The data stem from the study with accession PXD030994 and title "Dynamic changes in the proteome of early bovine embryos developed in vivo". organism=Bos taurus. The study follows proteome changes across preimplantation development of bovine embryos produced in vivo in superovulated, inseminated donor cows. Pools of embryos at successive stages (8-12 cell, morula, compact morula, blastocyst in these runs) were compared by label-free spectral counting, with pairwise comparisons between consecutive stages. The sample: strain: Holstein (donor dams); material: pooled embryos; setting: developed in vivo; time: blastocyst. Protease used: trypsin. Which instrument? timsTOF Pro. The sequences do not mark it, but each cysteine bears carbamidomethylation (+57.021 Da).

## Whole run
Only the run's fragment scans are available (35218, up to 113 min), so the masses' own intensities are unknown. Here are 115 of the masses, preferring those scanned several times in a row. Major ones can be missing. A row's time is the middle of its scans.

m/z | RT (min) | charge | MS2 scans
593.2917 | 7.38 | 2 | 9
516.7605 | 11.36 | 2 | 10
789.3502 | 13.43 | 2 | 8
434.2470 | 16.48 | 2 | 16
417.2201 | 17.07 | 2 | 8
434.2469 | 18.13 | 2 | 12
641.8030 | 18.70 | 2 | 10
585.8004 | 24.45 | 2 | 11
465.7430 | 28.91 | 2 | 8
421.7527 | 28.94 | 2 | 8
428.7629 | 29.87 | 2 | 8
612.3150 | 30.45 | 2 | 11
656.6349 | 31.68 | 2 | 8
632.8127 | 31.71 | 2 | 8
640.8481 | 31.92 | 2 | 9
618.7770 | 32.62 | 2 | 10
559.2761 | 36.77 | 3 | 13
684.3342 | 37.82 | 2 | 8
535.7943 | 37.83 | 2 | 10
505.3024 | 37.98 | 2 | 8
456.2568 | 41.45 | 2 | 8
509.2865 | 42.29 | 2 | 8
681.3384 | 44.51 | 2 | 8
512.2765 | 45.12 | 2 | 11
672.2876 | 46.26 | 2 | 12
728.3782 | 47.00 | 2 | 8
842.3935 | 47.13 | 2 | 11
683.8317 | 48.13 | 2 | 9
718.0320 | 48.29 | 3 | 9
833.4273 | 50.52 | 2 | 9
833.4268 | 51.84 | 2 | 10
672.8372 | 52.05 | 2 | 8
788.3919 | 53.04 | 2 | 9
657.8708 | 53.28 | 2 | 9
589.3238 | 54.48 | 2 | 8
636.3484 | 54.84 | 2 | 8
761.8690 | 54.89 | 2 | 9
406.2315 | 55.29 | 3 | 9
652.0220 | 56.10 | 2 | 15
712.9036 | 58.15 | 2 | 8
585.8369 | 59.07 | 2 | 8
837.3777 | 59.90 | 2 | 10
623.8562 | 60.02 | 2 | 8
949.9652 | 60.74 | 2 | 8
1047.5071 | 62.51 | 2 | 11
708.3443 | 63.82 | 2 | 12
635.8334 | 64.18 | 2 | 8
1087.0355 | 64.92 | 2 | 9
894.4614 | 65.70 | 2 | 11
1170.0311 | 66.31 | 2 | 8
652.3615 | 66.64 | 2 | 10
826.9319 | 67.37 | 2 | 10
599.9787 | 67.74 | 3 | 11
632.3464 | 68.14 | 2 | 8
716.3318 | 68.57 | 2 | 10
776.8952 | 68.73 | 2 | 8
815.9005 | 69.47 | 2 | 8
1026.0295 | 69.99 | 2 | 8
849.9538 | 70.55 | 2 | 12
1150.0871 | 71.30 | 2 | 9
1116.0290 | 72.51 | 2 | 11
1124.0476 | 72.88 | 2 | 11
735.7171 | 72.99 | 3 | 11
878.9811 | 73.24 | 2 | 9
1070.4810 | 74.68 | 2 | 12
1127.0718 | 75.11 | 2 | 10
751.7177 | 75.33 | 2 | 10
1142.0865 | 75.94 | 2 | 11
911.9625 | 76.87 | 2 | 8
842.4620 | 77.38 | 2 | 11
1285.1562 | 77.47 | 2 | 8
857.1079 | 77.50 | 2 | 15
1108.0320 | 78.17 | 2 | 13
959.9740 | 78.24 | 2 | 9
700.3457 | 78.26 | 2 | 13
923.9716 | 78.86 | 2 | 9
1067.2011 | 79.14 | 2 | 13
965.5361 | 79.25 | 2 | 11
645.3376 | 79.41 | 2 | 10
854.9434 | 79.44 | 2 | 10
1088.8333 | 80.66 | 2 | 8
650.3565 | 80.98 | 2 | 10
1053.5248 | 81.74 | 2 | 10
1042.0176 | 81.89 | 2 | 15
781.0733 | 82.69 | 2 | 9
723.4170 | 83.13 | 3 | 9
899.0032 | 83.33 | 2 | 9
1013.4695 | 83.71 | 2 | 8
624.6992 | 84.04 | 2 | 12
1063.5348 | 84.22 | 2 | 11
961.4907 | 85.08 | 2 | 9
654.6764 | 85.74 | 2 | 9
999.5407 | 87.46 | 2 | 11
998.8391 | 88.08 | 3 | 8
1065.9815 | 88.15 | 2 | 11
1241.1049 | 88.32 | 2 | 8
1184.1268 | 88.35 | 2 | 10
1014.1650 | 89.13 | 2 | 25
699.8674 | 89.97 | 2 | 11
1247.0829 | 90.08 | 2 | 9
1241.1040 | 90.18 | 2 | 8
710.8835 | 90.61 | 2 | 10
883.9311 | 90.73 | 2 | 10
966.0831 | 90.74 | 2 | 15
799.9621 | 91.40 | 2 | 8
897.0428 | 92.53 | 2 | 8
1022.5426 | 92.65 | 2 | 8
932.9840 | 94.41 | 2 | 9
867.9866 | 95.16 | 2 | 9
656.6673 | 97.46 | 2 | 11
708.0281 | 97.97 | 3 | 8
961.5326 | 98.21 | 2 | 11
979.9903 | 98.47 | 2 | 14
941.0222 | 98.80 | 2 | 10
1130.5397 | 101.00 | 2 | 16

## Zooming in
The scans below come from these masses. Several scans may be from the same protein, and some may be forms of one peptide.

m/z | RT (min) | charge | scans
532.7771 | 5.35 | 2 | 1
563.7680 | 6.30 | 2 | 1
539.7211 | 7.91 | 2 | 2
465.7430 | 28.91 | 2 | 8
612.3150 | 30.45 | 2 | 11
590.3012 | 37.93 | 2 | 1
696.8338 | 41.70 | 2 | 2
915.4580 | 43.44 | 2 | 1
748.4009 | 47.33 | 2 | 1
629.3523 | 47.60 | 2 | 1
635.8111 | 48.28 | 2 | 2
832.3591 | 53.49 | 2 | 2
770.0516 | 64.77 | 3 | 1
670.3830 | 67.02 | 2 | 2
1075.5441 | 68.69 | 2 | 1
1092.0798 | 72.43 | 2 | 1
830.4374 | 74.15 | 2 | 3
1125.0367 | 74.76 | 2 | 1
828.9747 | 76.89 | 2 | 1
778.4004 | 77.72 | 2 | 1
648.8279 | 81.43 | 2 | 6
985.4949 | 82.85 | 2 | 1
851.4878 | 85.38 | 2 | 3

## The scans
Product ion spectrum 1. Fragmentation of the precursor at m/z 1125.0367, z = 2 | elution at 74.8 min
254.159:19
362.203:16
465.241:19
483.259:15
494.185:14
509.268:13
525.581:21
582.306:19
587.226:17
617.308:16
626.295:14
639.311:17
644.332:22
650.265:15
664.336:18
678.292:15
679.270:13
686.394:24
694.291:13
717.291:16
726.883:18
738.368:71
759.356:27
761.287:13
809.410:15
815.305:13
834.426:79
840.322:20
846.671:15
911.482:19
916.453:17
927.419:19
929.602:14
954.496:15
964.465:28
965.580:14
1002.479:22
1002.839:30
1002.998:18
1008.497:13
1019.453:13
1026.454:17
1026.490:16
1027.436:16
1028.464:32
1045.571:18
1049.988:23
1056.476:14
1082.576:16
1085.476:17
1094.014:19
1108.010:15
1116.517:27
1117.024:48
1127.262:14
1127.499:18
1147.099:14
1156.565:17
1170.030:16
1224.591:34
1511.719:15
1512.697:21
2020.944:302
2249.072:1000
Call: VEPANNLATDFNEPLDFSQK
P(correct): 0.90
Source protein: Ras-responsive element-binding protein 1 (RREB1, E1BN44)
Annotation:
* 362.203 = y3
* 509.268 = y4
* 834.426 = y7
* 1224.591 = y10
* 1511.719 = y13
* 2020.944 = y18
* 738.368 = b7
* 809.410 = b8
* 1512.697 = b14
* 1002.479 = y18-17^2+
* 1116.517 = parent-17^2+
* 2249.072 = parent
* 1117.024 = parent-17^2+ M+1

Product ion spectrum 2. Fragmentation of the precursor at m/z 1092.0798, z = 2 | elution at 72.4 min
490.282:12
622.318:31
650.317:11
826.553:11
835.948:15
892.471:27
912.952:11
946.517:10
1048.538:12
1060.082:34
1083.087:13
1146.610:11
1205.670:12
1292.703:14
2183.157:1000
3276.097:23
Call: AQEALHQLSQTLILM(ox)ETIK
P(correct): 0.90
Source protein: Perilipin (PLIN3, Q3SX32)
Annotation:
* 490.282 = y4
* 1205.670 = y10
* 1292.703 = y11
* 835.948 = y14^2+
* 650.317 = b6
* 1060.082 = parent-64^2+
* 2183.157 = parent

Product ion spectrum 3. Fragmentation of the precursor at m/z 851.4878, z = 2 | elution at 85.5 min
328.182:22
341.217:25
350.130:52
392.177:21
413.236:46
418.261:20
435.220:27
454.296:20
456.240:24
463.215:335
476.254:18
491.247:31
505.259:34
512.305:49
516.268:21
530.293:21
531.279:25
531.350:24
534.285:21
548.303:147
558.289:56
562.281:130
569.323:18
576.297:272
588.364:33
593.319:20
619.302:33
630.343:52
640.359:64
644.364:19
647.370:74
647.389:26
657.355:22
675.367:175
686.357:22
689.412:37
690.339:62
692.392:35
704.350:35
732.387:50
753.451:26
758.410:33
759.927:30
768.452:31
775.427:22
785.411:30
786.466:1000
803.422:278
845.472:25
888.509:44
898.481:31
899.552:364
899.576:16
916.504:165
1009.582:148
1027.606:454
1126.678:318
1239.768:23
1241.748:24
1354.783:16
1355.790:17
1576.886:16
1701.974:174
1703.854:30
Call: LAYDIVQLPTGLTGIK
P(correct): 0.99
Source protein: Heat shock 70 kDa protein 4 (HSPA4, E1BBY7)
Annotation:
* 418.261 = y4
* 531.350 = y5
* 588.364 = y6
* 689.412 = y7
* 786.466 = y8
* 899.552 = y9
* 1027.606 = y10
* 1126.678 = y11
* 1239.768 = y12
* 1354.783 = y13
* 463.215 = b4
* 576.297 = b5
* 675.367 = b6
* 803.422 = b7
* 916.504 = b8
* 768.452 = y8-18
* 1009.582 = y10-18
* 558.289 = b5-18
* 657.355 = b6-18
* 785.411 = b7-18
* 435.220 = a4
* 548.303 = a5
* 647.370 = a6
* 775.427 = a7
* 888.509 = a8
* 1701.974 = parent
* 328.182 = DIV internal
* 341.217 = IVQ internal
* 350.130 = AYD internal
* 392.177 = YDI internal
* 454.296 = IVQL internal
* 456.240 = DIVQ internal
* 491.247 = YDIV internal
* 1355.790 = y13 M+1

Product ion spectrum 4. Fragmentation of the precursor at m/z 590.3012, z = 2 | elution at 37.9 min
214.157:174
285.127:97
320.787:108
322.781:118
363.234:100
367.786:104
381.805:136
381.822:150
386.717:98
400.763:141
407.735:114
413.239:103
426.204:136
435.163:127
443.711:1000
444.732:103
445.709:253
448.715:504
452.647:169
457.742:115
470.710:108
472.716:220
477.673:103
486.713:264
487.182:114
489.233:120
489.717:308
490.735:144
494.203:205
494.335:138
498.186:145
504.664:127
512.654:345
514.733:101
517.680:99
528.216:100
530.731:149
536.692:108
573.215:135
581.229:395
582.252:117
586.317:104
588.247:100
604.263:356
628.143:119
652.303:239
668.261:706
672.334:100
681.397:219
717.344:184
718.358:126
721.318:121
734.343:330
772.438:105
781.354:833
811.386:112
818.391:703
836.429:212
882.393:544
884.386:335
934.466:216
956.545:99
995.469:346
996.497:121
Call: ALITLSSGDM(ox)R
P(correct): 0.99
Source protein: Replication factor C subunit 5 (RFC5, A0A3Q1N9R6)
Annotation:
* 494.203 = y4
* 581.229 = y5
* 668.261 = y6
* 781.354 = y7
* 882.393 = y8
* 995.469 = y9
* 604.263 = y6-64
* 717.344 = y7-64
* 818.391 = y8-64
* 489.233 = y9-18^2+
* 494.335 = b5-18

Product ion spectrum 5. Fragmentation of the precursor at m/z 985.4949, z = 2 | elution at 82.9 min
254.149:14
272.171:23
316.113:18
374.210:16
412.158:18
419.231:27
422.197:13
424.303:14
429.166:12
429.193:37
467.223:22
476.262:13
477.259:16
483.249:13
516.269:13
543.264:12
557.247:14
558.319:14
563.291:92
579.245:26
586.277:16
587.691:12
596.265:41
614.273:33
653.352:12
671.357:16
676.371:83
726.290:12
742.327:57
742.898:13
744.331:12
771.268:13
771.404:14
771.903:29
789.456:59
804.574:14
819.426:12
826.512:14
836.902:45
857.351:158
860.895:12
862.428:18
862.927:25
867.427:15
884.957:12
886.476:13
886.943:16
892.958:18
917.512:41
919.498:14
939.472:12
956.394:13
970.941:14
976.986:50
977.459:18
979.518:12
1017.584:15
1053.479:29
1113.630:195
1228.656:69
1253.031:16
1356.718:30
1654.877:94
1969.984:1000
Call: GEELGGAQDPVQLLSGFPR
P(correct): 0.99
Source protein: UBX domain-containing protein 1 (UBXN1, Q32KW2)
Annotation:
* 272.171 = y2
* 419.231 = y3
* 476.262 = y4
* 563.291 = y5
* 676.371 = y6
* 789.456 = y7
* 917.512 = y8
* 1113.630 = y10
* 1228.656 = y11
* 1356.718 = y12
* 742.898 = y14^2+
* 771.404 = y15^2+
* 1654.877 = y16
* 316.113 = b3
* 429.193 = b4
* 614.273 = b7
* 742.327 = b8
* 857.351 = b9
* 1053.479 = b11
* 819.426 = y16-17^2+
* 596.265 = b7-18
* 586.277 = a7
* 976.986 = parent-17^2+
* 1969.984 = parent

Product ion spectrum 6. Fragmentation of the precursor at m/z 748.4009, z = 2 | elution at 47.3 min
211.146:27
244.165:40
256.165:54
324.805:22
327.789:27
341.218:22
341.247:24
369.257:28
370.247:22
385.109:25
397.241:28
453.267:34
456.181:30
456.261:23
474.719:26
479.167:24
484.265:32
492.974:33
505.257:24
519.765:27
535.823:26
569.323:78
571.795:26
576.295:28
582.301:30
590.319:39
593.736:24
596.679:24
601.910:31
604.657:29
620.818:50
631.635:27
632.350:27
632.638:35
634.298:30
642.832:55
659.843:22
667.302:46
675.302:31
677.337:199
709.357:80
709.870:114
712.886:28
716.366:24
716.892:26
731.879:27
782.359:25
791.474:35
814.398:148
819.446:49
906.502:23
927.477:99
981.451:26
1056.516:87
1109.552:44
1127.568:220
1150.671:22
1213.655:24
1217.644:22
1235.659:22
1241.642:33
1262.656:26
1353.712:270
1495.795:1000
Call: AALLAELHSENLSK
P(correct): 0.99
Source protein: CDK5 regulatory subunit-associated protein 2 (CDK5RAP2, A0A3Q1MAS5)
Annotation:
* 590.319 = y5
* 677.337 = y6
* 814.398 = y7
* 927.477 = y8
* 1056.516 = y9
* 1127.568 = y10
* 620.818 = y11^2+
* 1353.712 = y12
* 712.886 = y13^2+
* 256.165 = b3
* 369.257 = b4
* 569.323 = b6
* 906.502 = b9
* 1262.656 = b12
* 519.765 = y9-18^2+
* 1109.552 = y10-18
* 1495.795 = parent

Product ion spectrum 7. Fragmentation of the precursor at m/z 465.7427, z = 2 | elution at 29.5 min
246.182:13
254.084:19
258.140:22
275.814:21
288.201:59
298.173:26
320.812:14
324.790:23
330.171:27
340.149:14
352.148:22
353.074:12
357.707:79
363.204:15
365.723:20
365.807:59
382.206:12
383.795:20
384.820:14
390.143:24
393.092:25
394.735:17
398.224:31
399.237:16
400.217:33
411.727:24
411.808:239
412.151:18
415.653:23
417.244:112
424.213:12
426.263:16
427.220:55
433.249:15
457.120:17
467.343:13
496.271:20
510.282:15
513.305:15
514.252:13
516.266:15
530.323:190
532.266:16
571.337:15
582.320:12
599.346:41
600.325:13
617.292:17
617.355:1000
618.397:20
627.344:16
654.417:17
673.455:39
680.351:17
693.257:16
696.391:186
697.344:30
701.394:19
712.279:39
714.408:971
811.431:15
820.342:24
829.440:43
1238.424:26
Call: TDPSLELR
P(correct): 0.99
Source protein: Zona pellucida sperm-binding protein 4 (ZP4, Q9BH11)
Annotation:
* 288.201 = y2
* 417.244 = y3
* 530.323 = y4
* 617.355 = y5
* 714.408 = y6
* 357.707 = y6^2+
* 829.440 = y7
* 514.252 = b5
* 399.237 = y3-18
* 400.217 = y3-17
* 513.305 = y4-17
* 599.346 = y5-18
* 600.325 = y5-17
* 696.391 = y6-18
* 811.431 = y7-18
* 298.173 = PSL internal

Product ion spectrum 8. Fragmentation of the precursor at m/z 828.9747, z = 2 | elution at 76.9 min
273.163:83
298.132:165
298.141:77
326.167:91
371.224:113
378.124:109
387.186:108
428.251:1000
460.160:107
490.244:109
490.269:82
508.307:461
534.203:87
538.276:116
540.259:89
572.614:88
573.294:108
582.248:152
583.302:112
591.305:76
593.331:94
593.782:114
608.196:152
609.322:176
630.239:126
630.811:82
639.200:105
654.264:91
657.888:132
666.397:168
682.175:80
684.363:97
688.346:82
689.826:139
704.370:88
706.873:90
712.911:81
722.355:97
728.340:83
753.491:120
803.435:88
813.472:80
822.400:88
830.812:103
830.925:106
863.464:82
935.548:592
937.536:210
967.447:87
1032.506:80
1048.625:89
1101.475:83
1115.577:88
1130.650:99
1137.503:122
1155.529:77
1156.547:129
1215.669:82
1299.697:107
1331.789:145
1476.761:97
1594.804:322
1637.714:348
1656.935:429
Call: EPVPSVLPPSLIPPSK
P(correct): 0.90
Source protein: Epidermal growth factor receptor substrate 15-like 1 (EPS15L1, A0A3Q1MMI6)
Annotation:
* 428.251 = y4
* 935.548 = y9
* 1048.625 = y10
* 1331.789 = y13
* 666.397 = y13^2+
* 326.167 = b3
* 609.322 = b6
* 657.888 = y13-17^2+
* 591.305 = b6-18
* 508.307 = PPSLI internal

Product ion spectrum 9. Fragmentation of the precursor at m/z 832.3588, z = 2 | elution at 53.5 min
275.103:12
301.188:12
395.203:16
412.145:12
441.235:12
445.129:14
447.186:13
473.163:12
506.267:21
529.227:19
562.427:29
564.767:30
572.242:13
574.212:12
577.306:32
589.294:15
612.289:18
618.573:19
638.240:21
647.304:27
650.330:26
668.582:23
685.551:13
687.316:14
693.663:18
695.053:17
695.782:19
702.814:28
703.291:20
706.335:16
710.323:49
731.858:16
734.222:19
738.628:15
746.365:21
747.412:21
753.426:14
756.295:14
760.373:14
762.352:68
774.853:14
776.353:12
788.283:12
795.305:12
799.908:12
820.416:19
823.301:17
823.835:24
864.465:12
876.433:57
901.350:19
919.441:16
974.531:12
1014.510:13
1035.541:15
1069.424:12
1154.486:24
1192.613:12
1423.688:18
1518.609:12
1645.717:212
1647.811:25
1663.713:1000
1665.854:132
Call: EDQYDHLDAADMLK
P(correct): 0.90
Source protein: Heat shock 70 kDa protein 4 (HSPA4, E1BBY7)
Annotation:
* 506.267 = y4
* 577.306 = y5
* 876.433 = y8
* 564.767 = y10^2+
* 710.323 = y12^2+
* 788.283 = b6
* 1069.424 = b9-18
* 1663.713 = parent

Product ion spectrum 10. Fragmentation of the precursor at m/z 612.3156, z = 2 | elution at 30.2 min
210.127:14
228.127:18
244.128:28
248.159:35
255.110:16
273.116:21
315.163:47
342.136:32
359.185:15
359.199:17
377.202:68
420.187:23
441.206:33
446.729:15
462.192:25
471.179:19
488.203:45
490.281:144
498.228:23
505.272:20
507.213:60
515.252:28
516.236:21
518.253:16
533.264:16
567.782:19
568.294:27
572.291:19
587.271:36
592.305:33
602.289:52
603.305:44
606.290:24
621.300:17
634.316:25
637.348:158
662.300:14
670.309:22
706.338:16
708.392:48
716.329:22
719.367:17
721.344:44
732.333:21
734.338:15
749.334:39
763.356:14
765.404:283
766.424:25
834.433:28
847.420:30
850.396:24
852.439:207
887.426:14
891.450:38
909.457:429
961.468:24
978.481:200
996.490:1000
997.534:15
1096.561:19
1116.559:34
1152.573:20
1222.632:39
Call: AGVSGSGAFIETK
P(correct): 0.99
Source protein: Zona pellucida sperm-binding protein 4 (ZP4, Q9BH11)
Annotation:
* 248.159 = y2
* 377.202 = y3
* 490.281 = y4
* 637.348 = y5
* 708.392 = y6
* 765.404 = y7
* 852.439 = y8
* 909.457 = y9
* 996.490 = y10
* 1152.573 = y12
* 315.163 = b4
* 516.236 = b7
* 587.271 = b8
* 734.338 = b9
* 847.420 = b10
* 359.185 = y3-18
* 834.433 = y8-18
* 891.450 = y9-18
* 978.481 = y10-18
* 567.782 = y12-18^2+
* 441.206 = b6-18
* 498.228 = b7-18
* 716.329 = b9-18
* 603.305 = parent-18^2+
* 244.128 = GVS internal
* 273.116 = GSGA internal

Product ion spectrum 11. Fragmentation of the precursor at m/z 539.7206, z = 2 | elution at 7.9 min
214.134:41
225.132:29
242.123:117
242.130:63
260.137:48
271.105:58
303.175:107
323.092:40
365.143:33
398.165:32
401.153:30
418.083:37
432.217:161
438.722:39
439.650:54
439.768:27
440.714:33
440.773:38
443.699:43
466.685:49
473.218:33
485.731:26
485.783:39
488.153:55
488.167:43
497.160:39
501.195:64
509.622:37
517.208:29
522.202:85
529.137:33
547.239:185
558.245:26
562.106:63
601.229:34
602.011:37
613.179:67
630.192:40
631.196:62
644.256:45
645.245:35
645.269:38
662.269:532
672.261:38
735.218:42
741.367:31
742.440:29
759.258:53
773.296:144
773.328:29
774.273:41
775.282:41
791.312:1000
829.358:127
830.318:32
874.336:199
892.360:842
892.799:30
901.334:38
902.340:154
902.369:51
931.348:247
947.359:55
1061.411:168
Call: WTEDDEQR
P(correct): 0.99
Source protein: Glutamyl aminopeptidase (ENPEP, Q32LQ0)
Annotation:
* 303.175 = y2
* 432.217 = y3
* 547.239 = y4
* 662.269 = y5
* 791.312 = y6
* 892.360 = y7
* 644.256 = y5-18
* 645.245 = y5-17
* 773.296 = y6-18
* 260.137 = a2

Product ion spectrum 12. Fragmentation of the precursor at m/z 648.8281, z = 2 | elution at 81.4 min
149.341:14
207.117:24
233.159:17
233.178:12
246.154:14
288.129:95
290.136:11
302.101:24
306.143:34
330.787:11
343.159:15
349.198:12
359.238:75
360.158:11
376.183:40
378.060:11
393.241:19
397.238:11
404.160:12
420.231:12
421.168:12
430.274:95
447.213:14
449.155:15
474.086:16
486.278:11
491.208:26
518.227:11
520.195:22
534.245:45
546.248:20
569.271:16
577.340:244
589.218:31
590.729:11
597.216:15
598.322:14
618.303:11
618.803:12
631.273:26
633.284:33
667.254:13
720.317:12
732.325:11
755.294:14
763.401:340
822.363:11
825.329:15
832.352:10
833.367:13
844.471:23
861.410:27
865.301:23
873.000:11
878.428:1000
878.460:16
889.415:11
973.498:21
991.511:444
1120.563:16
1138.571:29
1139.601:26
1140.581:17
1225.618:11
Call: ASFIDDAFALAR
P(correct): 0.99
Source protein: Glutamyl aminopeptidase (ENPEP, Q32LQ0)
Annotation:
* 246.154 = y2
* 359.238 = y3
* 430.274 = y4
* 577.340 = y5
* 763.401 = y7
* 878.428 = y8
* 991.511 = y9
* 1138.571 = y10
* 1225.618 = y11
* 306.143 = b3
* 534.245 = b5
* 720.317 = b7
* 861.410 = y8-17
* 973.498 = y9-18
* 1120.563 = y10-18
* 288.129 = b3-18
* 631.273 = b6-18
* 376.183 = FID internal
* 491.208 = FIDD internal

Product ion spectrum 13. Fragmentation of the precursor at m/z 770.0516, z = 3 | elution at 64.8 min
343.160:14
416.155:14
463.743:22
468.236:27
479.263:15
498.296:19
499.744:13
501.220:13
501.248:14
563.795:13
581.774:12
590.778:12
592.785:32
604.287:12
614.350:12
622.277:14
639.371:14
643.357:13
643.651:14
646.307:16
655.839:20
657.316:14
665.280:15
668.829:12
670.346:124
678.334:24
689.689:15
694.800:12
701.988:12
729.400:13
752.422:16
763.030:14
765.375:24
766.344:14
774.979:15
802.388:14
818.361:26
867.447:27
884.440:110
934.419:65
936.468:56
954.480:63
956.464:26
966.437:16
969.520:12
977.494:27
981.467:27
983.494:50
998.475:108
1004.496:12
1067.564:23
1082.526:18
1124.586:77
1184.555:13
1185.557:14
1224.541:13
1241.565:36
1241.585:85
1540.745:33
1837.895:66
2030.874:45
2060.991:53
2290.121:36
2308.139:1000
Call: DQVKPIADSLGWNDVGDHLTK
P(correct): 0.99
Source protein: Glutamyl aminopeptidase (ENPEP, Q32LQ0)
Annotation:
* 498.296 = y4
* 670.346 = y6
* 884.440 = y8
* 998.475 = y9
* 499.744 = y9^2+
* 1184.555 = y10
* 592.785 = y10^2+
* 1241.585 = y11
* 1837.895 = y17
* 983.494 = y18^2+
* 343.160 = b3
* 752.422 = b7
* 867.447 = b8
* 954.480 = b9
* 1067.564 = b10
* 1124.586 = b11
* 655.839 = b12^2+
* 2060.991 = b19
* 981.467 = y9-17
* 1224.541 = y11-17
* 668.829 = y12-18^2+
* 936.468 = b9-18
* 2308.139 = parent
* 416.155 = WND internal
* 1185.557 = y10 M+1

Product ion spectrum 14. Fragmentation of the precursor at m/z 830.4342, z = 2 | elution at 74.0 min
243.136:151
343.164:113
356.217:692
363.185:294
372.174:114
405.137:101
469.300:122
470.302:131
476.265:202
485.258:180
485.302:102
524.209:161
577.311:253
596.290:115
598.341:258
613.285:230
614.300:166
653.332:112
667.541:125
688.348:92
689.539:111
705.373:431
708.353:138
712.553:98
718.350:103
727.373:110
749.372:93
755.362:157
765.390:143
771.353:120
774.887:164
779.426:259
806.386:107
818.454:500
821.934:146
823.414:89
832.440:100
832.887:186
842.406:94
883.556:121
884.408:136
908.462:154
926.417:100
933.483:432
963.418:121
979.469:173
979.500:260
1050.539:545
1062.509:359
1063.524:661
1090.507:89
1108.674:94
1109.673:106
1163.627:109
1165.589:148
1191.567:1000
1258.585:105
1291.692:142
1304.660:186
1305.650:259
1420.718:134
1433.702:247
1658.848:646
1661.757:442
Call: ILELEEDIQTISEK
P(correct): 0.99
Source protein: Calcium-binding and coiled-coil domain-containing protein 1 (CALCOCO1, Q2KJ21)
Annotation:
* 363.185 = y3
* 476.265 = y4
* 577.311 = y5
* 705.373 = y6
* 818.454 = y7
* 933.483 = y8
* 1062.509 = y9
* 1191.567 = y10
* 596.290 = y10^2+
* 1304.660 = y11
* 1433.702 = y12
* 356.217 = b3
* 469.300 = b4
* 598.341 = b5
* 727.373 = b6
* 842.406 = b7
* 688.348 = y6-17
* 708.353 = y12-18^2+
* 765.390 = y13-17^2+
* 821.934 = parent-17^2+
* 372.174 = ELE internal
* 485.258 = LELE internal

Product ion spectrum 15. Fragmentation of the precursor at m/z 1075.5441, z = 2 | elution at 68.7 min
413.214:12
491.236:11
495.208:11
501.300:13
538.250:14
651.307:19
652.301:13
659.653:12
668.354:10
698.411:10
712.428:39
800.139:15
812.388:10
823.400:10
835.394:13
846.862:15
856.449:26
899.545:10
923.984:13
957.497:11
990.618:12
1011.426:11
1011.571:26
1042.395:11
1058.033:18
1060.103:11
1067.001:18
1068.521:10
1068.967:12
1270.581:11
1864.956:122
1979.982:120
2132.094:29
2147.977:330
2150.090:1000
Call: VADPGPGGTSGTAAALDGIGGALPK
P(correct): 0.60
Could also be: other (confidence 0.40)
Source protein: Ras-responsive element-binding protein 1 (RREB1, E1BN44), if the peptide is right
Annotation:
* 712.428 = y8
* 1011.571 = y11
* 1864.956 = y22
* 1979.982 = y23
* 651.307 = b8
* 923.984 = y22-18^2+
* 2150.090 = parent

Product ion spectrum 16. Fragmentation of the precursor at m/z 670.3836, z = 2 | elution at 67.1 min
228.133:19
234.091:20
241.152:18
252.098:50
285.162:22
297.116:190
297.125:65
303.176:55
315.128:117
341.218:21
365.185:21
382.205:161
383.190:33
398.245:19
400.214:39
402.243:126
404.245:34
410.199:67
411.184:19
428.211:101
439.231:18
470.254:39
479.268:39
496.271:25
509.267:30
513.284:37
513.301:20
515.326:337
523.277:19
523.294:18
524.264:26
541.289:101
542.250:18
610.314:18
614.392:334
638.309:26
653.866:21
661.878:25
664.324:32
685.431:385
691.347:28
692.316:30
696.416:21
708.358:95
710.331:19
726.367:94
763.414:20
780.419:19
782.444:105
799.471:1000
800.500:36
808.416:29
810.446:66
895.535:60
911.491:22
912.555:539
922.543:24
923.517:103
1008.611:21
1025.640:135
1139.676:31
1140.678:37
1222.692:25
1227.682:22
Call: EANLLNAVIVQR
P(correct): 0.99
Source protein: NSFL1 cofactor p47 (NSFL1C, Q3SZC4)
Annotation:
* 303.176 = y2
* 402.243 = y3
* 515.326 = y4
* 614.392 = y5
* 685.431 = y6
* 799.471 = y7
* 912.555 = y8
* 1025.640 = y9
* 1139.676 = y10
* 315.128 = b3
* 428.211 = b4
* 541.289 = b5
* 726.367 = b7
* 782.444 = y7-17
* 895.535 = y8-17
* 1008.611 = y9-17
* 297.116 = b3-18
* 410.199 = b4-18
* 411.184 = b4-17
* 524.264 = b5-17
* 638.309 = b6-17
* 708.358 = b7-18
* 808.416 = b8-17
* 400.214 = a4
* 513.301 = a5
* 228.133 = NL internal
* 341.218 = NLL internal
* 1140.678 = y10 M+1

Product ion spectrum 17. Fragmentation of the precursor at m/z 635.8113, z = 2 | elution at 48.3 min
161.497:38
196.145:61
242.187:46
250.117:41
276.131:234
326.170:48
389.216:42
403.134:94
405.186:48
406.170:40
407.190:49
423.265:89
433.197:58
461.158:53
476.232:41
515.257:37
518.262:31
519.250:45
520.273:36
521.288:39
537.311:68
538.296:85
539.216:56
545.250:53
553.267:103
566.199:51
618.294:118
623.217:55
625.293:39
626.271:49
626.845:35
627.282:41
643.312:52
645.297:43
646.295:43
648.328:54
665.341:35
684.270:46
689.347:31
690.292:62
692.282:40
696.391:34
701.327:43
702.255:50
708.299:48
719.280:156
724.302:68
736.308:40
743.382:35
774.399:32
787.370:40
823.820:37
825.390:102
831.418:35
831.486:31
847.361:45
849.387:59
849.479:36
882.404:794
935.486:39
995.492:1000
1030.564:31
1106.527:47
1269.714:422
Call: FQIGCQNYLK
P(correct): 0.99
Source protein: Glutamyl aminopeptidase (ENPEP, Q32LQ0)
Annotation:
* 423.265 = y3
* 537.311 = y4
* 825.390 = y6
* 882.404 = y7
* 995.492 = y8
* 276.131 = b2
* 389.216 = b3
* 242.187 = y2-18
* 520.273 = y4-17
* 648.328 = y5-17
* 433.197 = y7-17^2+
* 1106.527 = b9-18
* 403.134 = CQN internal
* 406.170 = QNY internal
* 519.250 = QNYL internal
* 566.199 = CQNY internal

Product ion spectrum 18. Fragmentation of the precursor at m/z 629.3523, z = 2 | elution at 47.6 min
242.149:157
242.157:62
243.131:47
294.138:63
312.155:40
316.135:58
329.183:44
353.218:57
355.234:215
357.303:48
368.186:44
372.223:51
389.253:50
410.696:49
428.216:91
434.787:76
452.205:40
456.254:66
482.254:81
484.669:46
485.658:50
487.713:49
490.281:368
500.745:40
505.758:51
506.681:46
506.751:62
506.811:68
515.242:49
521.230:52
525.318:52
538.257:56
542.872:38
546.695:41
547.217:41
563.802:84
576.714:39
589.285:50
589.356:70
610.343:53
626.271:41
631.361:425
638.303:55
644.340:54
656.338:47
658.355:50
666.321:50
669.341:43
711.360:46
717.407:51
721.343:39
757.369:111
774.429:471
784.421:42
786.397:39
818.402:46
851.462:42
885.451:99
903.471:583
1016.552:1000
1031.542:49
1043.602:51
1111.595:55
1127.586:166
Call: LQLEGQVTELK
P(correct): 0.99
Source protein: Calcium-binding and coiled-coil domain-containing protein 1 (CALCOCO1, Q2KJ21)
Annotation:
* 490.281 = y4
* 589.356 = y5
* 717.407 = y6
* 774.429 = y7
* 903.471 = y8
* 1016.552 = y9
* 242.149 = b2
* 355.234 = b3
* 669.341 = b6
* 1111.595 = b10
* 885.451 = y8-18
* 1127.586 = y10-17
* 563.802 = y10-18^2+
* 851.462 = b8-18
* 243.131 = LE internal

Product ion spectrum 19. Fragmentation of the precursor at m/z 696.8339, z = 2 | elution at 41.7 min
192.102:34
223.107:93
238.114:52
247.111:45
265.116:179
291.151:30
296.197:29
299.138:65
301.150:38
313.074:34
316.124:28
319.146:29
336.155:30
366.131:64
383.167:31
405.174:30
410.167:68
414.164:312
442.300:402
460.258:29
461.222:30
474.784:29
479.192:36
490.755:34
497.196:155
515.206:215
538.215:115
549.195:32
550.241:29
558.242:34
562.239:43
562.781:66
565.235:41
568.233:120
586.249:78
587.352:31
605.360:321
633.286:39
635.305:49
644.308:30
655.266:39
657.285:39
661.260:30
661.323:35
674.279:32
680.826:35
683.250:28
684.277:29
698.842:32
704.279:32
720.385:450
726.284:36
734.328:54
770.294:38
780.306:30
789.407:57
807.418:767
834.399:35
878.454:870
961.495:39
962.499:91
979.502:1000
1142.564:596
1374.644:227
Call: SYYTASDYPVVK
P(correct): 0.99
Source protein: Zona pellucida sperm-binding protein 4 (ZP4, Q9BH11)
Annotation:
* 442.300 = y4
* 605.360 = y5
* 720.385 = y6
* 807.418 = y7
* 878.454 = y8
* 979.502 = y9
* 1142.564 = y10
* 414.164 = b3
* 515.206 = b4
* 586.249 = b5
* 789.407 = y7-18
* 961.495 = y9-18
* 562.781 = y10-18^2+
* 644.308 = y11-18^2+
* 497.196 = b4-18
* 568.233 = b5-18
* 655.266 = b6-18
* 770.294 = b7-18
* 223.107 = a2
* 265.116 = YT internal
* 296.197 = PVV internal
* 336.155 = YTA internal

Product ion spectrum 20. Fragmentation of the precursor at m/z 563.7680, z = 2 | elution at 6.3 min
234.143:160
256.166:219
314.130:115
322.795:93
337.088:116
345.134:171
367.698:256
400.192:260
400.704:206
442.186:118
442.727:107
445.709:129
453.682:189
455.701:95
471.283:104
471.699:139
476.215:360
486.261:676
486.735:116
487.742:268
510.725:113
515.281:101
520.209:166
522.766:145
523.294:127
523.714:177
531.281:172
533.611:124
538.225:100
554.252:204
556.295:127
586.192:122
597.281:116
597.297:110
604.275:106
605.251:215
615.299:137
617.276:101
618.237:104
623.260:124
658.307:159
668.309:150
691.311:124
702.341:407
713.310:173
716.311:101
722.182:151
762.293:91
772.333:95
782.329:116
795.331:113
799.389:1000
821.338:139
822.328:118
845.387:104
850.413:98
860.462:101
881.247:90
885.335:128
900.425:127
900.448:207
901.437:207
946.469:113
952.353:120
Call: EPTPSEQGGPK
P(correct): 0.99
Source protein: UBX domain-containing protein 1 (UBXN1, Q32KW2)
Annotation:
* 486.261 = y5
* 615.299 = y6
* 702.341 = y7
* 799.389 = y8
* 400.192 = y8^2+
* 900.448 = y9
* 597.297 = y6-18
* 623.260 = b6-18
* 314.130 = PSE internal

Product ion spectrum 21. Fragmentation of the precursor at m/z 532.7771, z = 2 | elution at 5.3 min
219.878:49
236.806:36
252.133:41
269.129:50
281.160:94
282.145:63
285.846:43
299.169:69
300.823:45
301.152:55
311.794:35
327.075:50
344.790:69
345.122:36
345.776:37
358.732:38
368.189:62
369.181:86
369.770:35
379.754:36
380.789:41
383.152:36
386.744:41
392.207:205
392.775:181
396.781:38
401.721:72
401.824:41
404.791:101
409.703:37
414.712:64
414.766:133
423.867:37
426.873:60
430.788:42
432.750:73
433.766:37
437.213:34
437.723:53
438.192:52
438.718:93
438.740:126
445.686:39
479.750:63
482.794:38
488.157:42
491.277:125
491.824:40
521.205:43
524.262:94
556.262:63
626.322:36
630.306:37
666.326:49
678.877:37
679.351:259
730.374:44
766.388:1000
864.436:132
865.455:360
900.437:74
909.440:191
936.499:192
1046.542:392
Call: QAVSSTVSSAK
P(correct): 0.99
Source protein: Perilipin (PLIN3, Q3SX32)
Annotation:
* 392.207 = y4
* 491.277 = y5
* 679.351 = y7
* 766.388 = y8
* 865.455 = y9
* 936.499 = y10
* 299.169 = b3
* 281.160 = b3-18
* 282.145 = b3-17
* 368.189 = b4-18
* 556.262 = b6-18
* 900.437 = b10-18
* 524.262 = parent-17^2+

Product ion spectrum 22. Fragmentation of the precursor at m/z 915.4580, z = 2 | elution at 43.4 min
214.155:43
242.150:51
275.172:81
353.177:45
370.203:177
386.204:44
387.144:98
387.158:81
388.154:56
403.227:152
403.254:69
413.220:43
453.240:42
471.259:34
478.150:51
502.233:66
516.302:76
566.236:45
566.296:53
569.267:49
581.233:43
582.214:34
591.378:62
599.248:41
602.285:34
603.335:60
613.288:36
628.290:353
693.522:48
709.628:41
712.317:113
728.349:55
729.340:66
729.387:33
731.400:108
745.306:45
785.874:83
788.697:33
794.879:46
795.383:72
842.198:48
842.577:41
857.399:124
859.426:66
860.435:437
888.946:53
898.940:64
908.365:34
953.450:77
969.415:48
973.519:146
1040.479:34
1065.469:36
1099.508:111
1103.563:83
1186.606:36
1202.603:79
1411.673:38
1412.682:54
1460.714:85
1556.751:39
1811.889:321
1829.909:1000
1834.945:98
Call: LQQEETQLEQSIQAGK
P(correct): 0.99
Source protein: Epidermal growth factor receptor substrate 15-like 1 (EPS15L1, A0A3Q1MMI6)
Annotation:
* 275.172 = y3
* 403.227 = y4
* 516.302 = y5
* 603.335 = y6
* 731.400 = y7
* 860.435 = y8
* 973.519 = y9
* 1460.714 = y13
* 794.879 = y14^2+
* 242.150 = b2
* 370.203 = b3
* 628.290 = b5
* 729.340 = b6
* 857.399 = b7
* 1099.508 = b9
* 386.204 = y4-17
* 785.874 = y14-18^2+
* 353.177 = b3-17
* 712.317 = b6-17
* 953.450 = b8-17
* 214.155 = a2
* 1829.909 = parent
* 795.383 = y14^2+ M+1

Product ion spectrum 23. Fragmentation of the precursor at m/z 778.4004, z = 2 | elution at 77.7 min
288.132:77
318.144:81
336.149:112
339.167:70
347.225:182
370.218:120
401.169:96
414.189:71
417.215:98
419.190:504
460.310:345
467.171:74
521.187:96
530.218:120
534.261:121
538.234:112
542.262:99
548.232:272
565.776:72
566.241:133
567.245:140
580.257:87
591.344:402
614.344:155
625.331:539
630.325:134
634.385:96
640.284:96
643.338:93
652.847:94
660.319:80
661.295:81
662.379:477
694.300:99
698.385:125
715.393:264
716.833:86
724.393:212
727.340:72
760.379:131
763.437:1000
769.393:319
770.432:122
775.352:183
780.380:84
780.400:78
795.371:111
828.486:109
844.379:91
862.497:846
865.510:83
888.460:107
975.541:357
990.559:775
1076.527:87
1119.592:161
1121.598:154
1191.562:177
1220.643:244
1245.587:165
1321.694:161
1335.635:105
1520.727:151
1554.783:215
Call: SFTTEQVTAMLLSK
P(correct): 0.99
Source protein: Heat shock 70 kDa protein 4 (HSPA4, E1BBY7)
Annotation:
* 347.225 = y3
* 460.310 = y4
* 591.344 = y5
* 662.379 = y6
* 763.437 = y7
* 862.497 = y8
* 990.559 = y9
* 1119.592 = y10
* 1220.643 = y11
* 1321.694 = y12
* 336.149 = b3
* 566.241 = b5
* 694.300 = b6
* 652.847 = y12-17^2+
* 318.144 = b3-18
* 419.190 = b4-18
* 548.232 = b5-18
* 775.352 = b7-18
* 1191.562 = b11-18
* 769.393 = parent-18^2+
* 417.215 = TAML internal

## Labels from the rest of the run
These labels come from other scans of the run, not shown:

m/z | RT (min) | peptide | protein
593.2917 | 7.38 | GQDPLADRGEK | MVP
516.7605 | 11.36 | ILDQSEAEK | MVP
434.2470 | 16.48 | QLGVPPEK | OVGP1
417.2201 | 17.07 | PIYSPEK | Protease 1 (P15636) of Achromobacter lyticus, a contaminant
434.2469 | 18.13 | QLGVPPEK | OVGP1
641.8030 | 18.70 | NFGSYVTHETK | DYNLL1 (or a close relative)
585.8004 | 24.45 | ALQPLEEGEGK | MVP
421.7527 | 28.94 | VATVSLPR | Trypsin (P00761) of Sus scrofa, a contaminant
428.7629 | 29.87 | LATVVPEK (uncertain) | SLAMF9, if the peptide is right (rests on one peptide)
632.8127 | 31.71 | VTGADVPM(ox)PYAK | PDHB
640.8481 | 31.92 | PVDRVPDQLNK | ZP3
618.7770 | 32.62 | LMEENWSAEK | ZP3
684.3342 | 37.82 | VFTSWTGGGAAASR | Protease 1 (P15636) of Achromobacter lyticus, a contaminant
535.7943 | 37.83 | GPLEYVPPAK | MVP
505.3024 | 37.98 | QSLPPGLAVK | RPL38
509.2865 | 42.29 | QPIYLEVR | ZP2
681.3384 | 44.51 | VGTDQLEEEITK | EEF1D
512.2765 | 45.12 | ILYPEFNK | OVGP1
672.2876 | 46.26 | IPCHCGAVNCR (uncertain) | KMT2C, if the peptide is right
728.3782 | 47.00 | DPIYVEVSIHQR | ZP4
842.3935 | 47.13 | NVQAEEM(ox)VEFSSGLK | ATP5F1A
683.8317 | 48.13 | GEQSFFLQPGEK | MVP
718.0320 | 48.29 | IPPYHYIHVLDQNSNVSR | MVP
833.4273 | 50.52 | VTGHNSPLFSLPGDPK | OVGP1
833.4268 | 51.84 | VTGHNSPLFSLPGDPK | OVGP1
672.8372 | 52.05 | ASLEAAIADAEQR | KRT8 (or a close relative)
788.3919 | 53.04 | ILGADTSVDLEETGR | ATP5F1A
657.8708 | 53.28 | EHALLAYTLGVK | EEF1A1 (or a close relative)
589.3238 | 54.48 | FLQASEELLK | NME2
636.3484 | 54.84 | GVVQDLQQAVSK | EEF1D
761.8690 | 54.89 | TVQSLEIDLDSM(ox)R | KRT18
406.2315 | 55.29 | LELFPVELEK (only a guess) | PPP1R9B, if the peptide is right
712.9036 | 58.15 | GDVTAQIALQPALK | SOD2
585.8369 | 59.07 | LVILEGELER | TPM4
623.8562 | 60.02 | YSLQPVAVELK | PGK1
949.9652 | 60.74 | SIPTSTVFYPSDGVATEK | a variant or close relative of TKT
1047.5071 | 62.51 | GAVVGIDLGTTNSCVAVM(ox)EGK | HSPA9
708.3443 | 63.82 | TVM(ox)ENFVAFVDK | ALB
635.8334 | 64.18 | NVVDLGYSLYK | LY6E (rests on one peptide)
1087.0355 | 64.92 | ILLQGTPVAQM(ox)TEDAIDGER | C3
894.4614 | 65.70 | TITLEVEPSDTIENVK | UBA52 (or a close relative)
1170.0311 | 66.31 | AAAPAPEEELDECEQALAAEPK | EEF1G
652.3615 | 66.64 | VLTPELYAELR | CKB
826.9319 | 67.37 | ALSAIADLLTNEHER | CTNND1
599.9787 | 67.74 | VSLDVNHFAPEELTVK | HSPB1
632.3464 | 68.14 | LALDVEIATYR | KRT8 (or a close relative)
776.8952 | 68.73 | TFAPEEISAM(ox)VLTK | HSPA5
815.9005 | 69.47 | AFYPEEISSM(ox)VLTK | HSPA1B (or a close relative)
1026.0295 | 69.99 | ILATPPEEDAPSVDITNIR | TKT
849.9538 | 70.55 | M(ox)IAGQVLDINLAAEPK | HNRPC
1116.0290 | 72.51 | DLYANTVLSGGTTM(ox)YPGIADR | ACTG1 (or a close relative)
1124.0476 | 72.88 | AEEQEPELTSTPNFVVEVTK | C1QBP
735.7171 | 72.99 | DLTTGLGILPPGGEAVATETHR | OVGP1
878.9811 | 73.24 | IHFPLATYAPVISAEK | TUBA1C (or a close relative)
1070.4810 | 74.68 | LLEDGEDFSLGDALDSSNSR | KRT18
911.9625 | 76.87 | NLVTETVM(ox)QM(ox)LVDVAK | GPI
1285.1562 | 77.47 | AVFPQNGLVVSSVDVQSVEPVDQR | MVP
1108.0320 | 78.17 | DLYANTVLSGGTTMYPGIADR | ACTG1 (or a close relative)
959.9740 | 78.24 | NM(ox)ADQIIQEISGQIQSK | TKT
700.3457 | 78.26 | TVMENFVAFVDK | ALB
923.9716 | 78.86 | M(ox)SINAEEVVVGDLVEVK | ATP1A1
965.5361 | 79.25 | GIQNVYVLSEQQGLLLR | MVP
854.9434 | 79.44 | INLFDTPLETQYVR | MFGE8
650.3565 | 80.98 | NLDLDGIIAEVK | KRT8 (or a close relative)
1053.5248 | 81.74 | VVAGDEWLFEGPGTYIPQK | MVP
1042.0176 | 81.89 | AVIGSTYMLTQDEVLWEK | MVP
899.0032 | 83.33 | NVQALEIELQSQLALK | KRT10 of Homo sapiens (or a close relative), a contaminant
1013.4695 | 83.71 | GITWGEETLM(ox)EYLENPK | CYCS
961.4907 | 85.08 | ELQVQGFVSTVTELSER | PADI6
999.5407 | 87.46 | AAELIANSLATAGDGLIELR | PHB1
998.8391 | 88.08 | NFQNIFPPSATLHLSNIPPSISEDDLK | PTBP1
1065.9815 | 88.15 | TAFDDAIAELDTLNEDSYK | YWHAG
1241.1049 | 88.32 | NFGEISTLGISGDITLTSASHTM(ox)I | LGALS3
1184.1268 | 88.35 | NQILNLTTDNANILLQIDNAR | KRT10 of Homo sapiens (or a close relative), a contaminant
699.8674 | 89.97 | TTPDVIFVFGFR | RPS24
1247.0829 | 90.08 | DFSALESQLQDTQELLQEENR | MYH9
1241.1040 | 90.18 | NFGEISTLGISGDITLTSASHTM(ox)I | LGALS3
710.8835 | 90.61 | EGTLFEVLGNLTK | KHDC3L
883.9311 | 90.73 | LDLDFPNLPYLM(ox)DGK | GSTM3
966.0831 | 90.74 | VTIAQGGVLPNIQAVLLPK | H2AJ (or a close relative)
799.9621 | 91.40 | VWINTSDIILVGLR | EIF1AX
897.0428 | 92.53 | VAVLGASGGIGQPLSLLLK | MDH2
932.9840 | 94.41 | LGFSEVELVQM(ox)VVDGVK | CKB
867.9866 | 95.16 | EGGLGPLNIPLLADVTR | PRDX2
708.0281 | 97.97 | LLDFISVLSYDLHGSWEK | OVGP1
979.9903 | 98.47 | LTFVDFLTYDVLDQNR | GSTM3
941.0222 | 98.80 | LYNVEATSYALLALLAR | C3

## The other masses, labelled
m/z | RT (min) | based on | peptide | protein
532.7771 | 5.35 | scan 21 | QAVSSTVSSAK | PLIN3
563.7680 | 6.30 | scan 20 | EPTPSEQGGPK | UBXN1
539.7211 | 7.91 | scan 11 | WTEDDEQR | ENPEP
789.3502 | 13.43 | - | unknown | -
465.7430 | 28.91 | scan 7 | TDPSLELR | ZP4
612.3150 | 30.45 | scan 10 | AGVSGSGAFIETK | ZP4
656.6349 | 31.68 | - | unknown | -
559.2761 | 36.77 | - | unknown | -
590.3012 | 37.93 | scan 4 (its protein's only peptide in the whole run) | ALITLSSGDM(ox)R | RFC5 (rests on one peptide)
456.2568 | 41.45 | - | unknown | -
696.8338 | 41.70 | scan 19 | SYYTASDYPVVK | ZP4
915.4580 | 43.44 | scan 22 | LQQEETQLEQSIQAGK | EPS15L1
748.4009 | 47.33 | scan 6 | AALLAELHSENLSK | CDK5RAP2
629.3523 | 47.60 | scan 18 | LQLEGQVTELK | CALCOCO1
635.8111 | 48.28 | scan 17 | FQIGCQNYLK | ENPEP
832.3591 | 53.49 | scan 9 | EDQYDHLDAADMLK | HSPA4
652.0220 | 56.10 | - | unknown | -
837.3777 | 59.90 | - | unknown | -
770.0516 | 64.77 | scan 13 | DQVKPIADSLGWNDVGDHLTK | ENPEP
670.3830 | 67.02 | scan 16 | EANLLNAVIVQR | NSFL1C
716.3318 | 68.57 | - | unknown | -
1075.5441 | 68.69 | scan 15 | VADPGPGGTSGTAAALDGIGGALPK (uncertain) | RREB1, if the peptide is right
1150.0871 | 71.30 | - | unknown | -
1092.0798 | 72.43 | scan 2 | AQEALHQLSQTLILM(ox)ETIK | PLIN3
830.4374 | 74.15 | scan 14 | ILELEEDIQTISEK | CALCOCO1
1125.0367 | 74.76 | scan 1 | VEPANNLATDFNEPLDFSQK | RREB1
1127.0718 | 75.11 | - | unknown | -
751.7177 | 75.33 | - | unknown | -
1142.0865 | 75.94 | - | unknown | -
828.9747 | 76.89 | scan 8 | EPVPSVLPPSLIPPSK | EPS15L1
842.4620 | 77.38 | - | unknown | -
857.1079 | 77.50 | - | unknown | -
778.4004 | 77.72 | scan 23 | SFTTEQVTAMLLSK | HSPA4
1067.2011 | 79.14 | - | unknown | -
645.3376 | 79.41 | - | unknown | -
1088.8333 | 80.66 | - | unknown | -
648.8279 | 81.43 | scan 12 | ASFIDDAFALAR | ENPEP
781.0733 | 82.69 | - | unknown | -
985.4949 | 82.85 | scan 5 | GEELGGAQDPVQLLSGFPR | UBXN1
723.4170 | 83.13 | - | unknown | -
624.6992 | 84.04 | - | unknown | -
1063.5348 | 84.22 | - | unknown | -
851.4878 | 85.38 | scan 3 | LAYDIVQLPTGLTGIK | HSPA4
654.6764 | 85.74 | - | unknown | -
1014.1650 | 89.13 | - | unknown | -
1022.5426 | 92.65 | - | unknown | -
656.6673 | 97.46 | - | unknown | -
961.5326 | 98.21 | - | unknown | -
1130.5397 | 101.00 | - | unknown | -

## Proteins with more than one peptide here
- Scans 2 and 21: 2 peptides of Perilipin (PLIN3, Q3SX32). These scans cover residues 134-144 and 269-287 of its 438 residues.
- Scans 3, 9 and 23: 3 peptides of Heat shock 70 kDa protein 4 (HSPA4, E1BBY7). These scans cover residues 87-102, 111-124 and 720-733 of its 840 residues.
- Scans 5 and 20: 2 peptides of UBX domain-containing protein 1 (UBXN1, Q32KW2). These scans cover residues 63-73 and 248-266 of its 297 residues.
- Scans 7, 10 and 19: 3 peptides of Zona pellucida sperm-binding protein 4 (ZP4, Q9BH11). These scans cover residues 114-126, 329-340 and 356-363 of its 534 residues.
- Scans 8 and 22: 2 peptides of Epidermal growth factor receptor substrate 15-like 1 (EPS15L1, A0A3Q1MMI6). These scans cover residues 280-295 and 590-605 of its 992 residues.
- Scans 11, 12, 13 and 17: 4 peptides of Glutamyl aminopeptidase (ENPEP, Q32LQ0). These scans cover residues 500-509, 587-594, 657-668 and 723-743 of its 956 residues.
- Scans 14 and 18: 2 peptides of Calcium-binding and coiled-coil domain-containing protein 1 (CALCOCO1, Q2KJ21). These scans cover residues 168-178 and 230-243 of its 680 residues.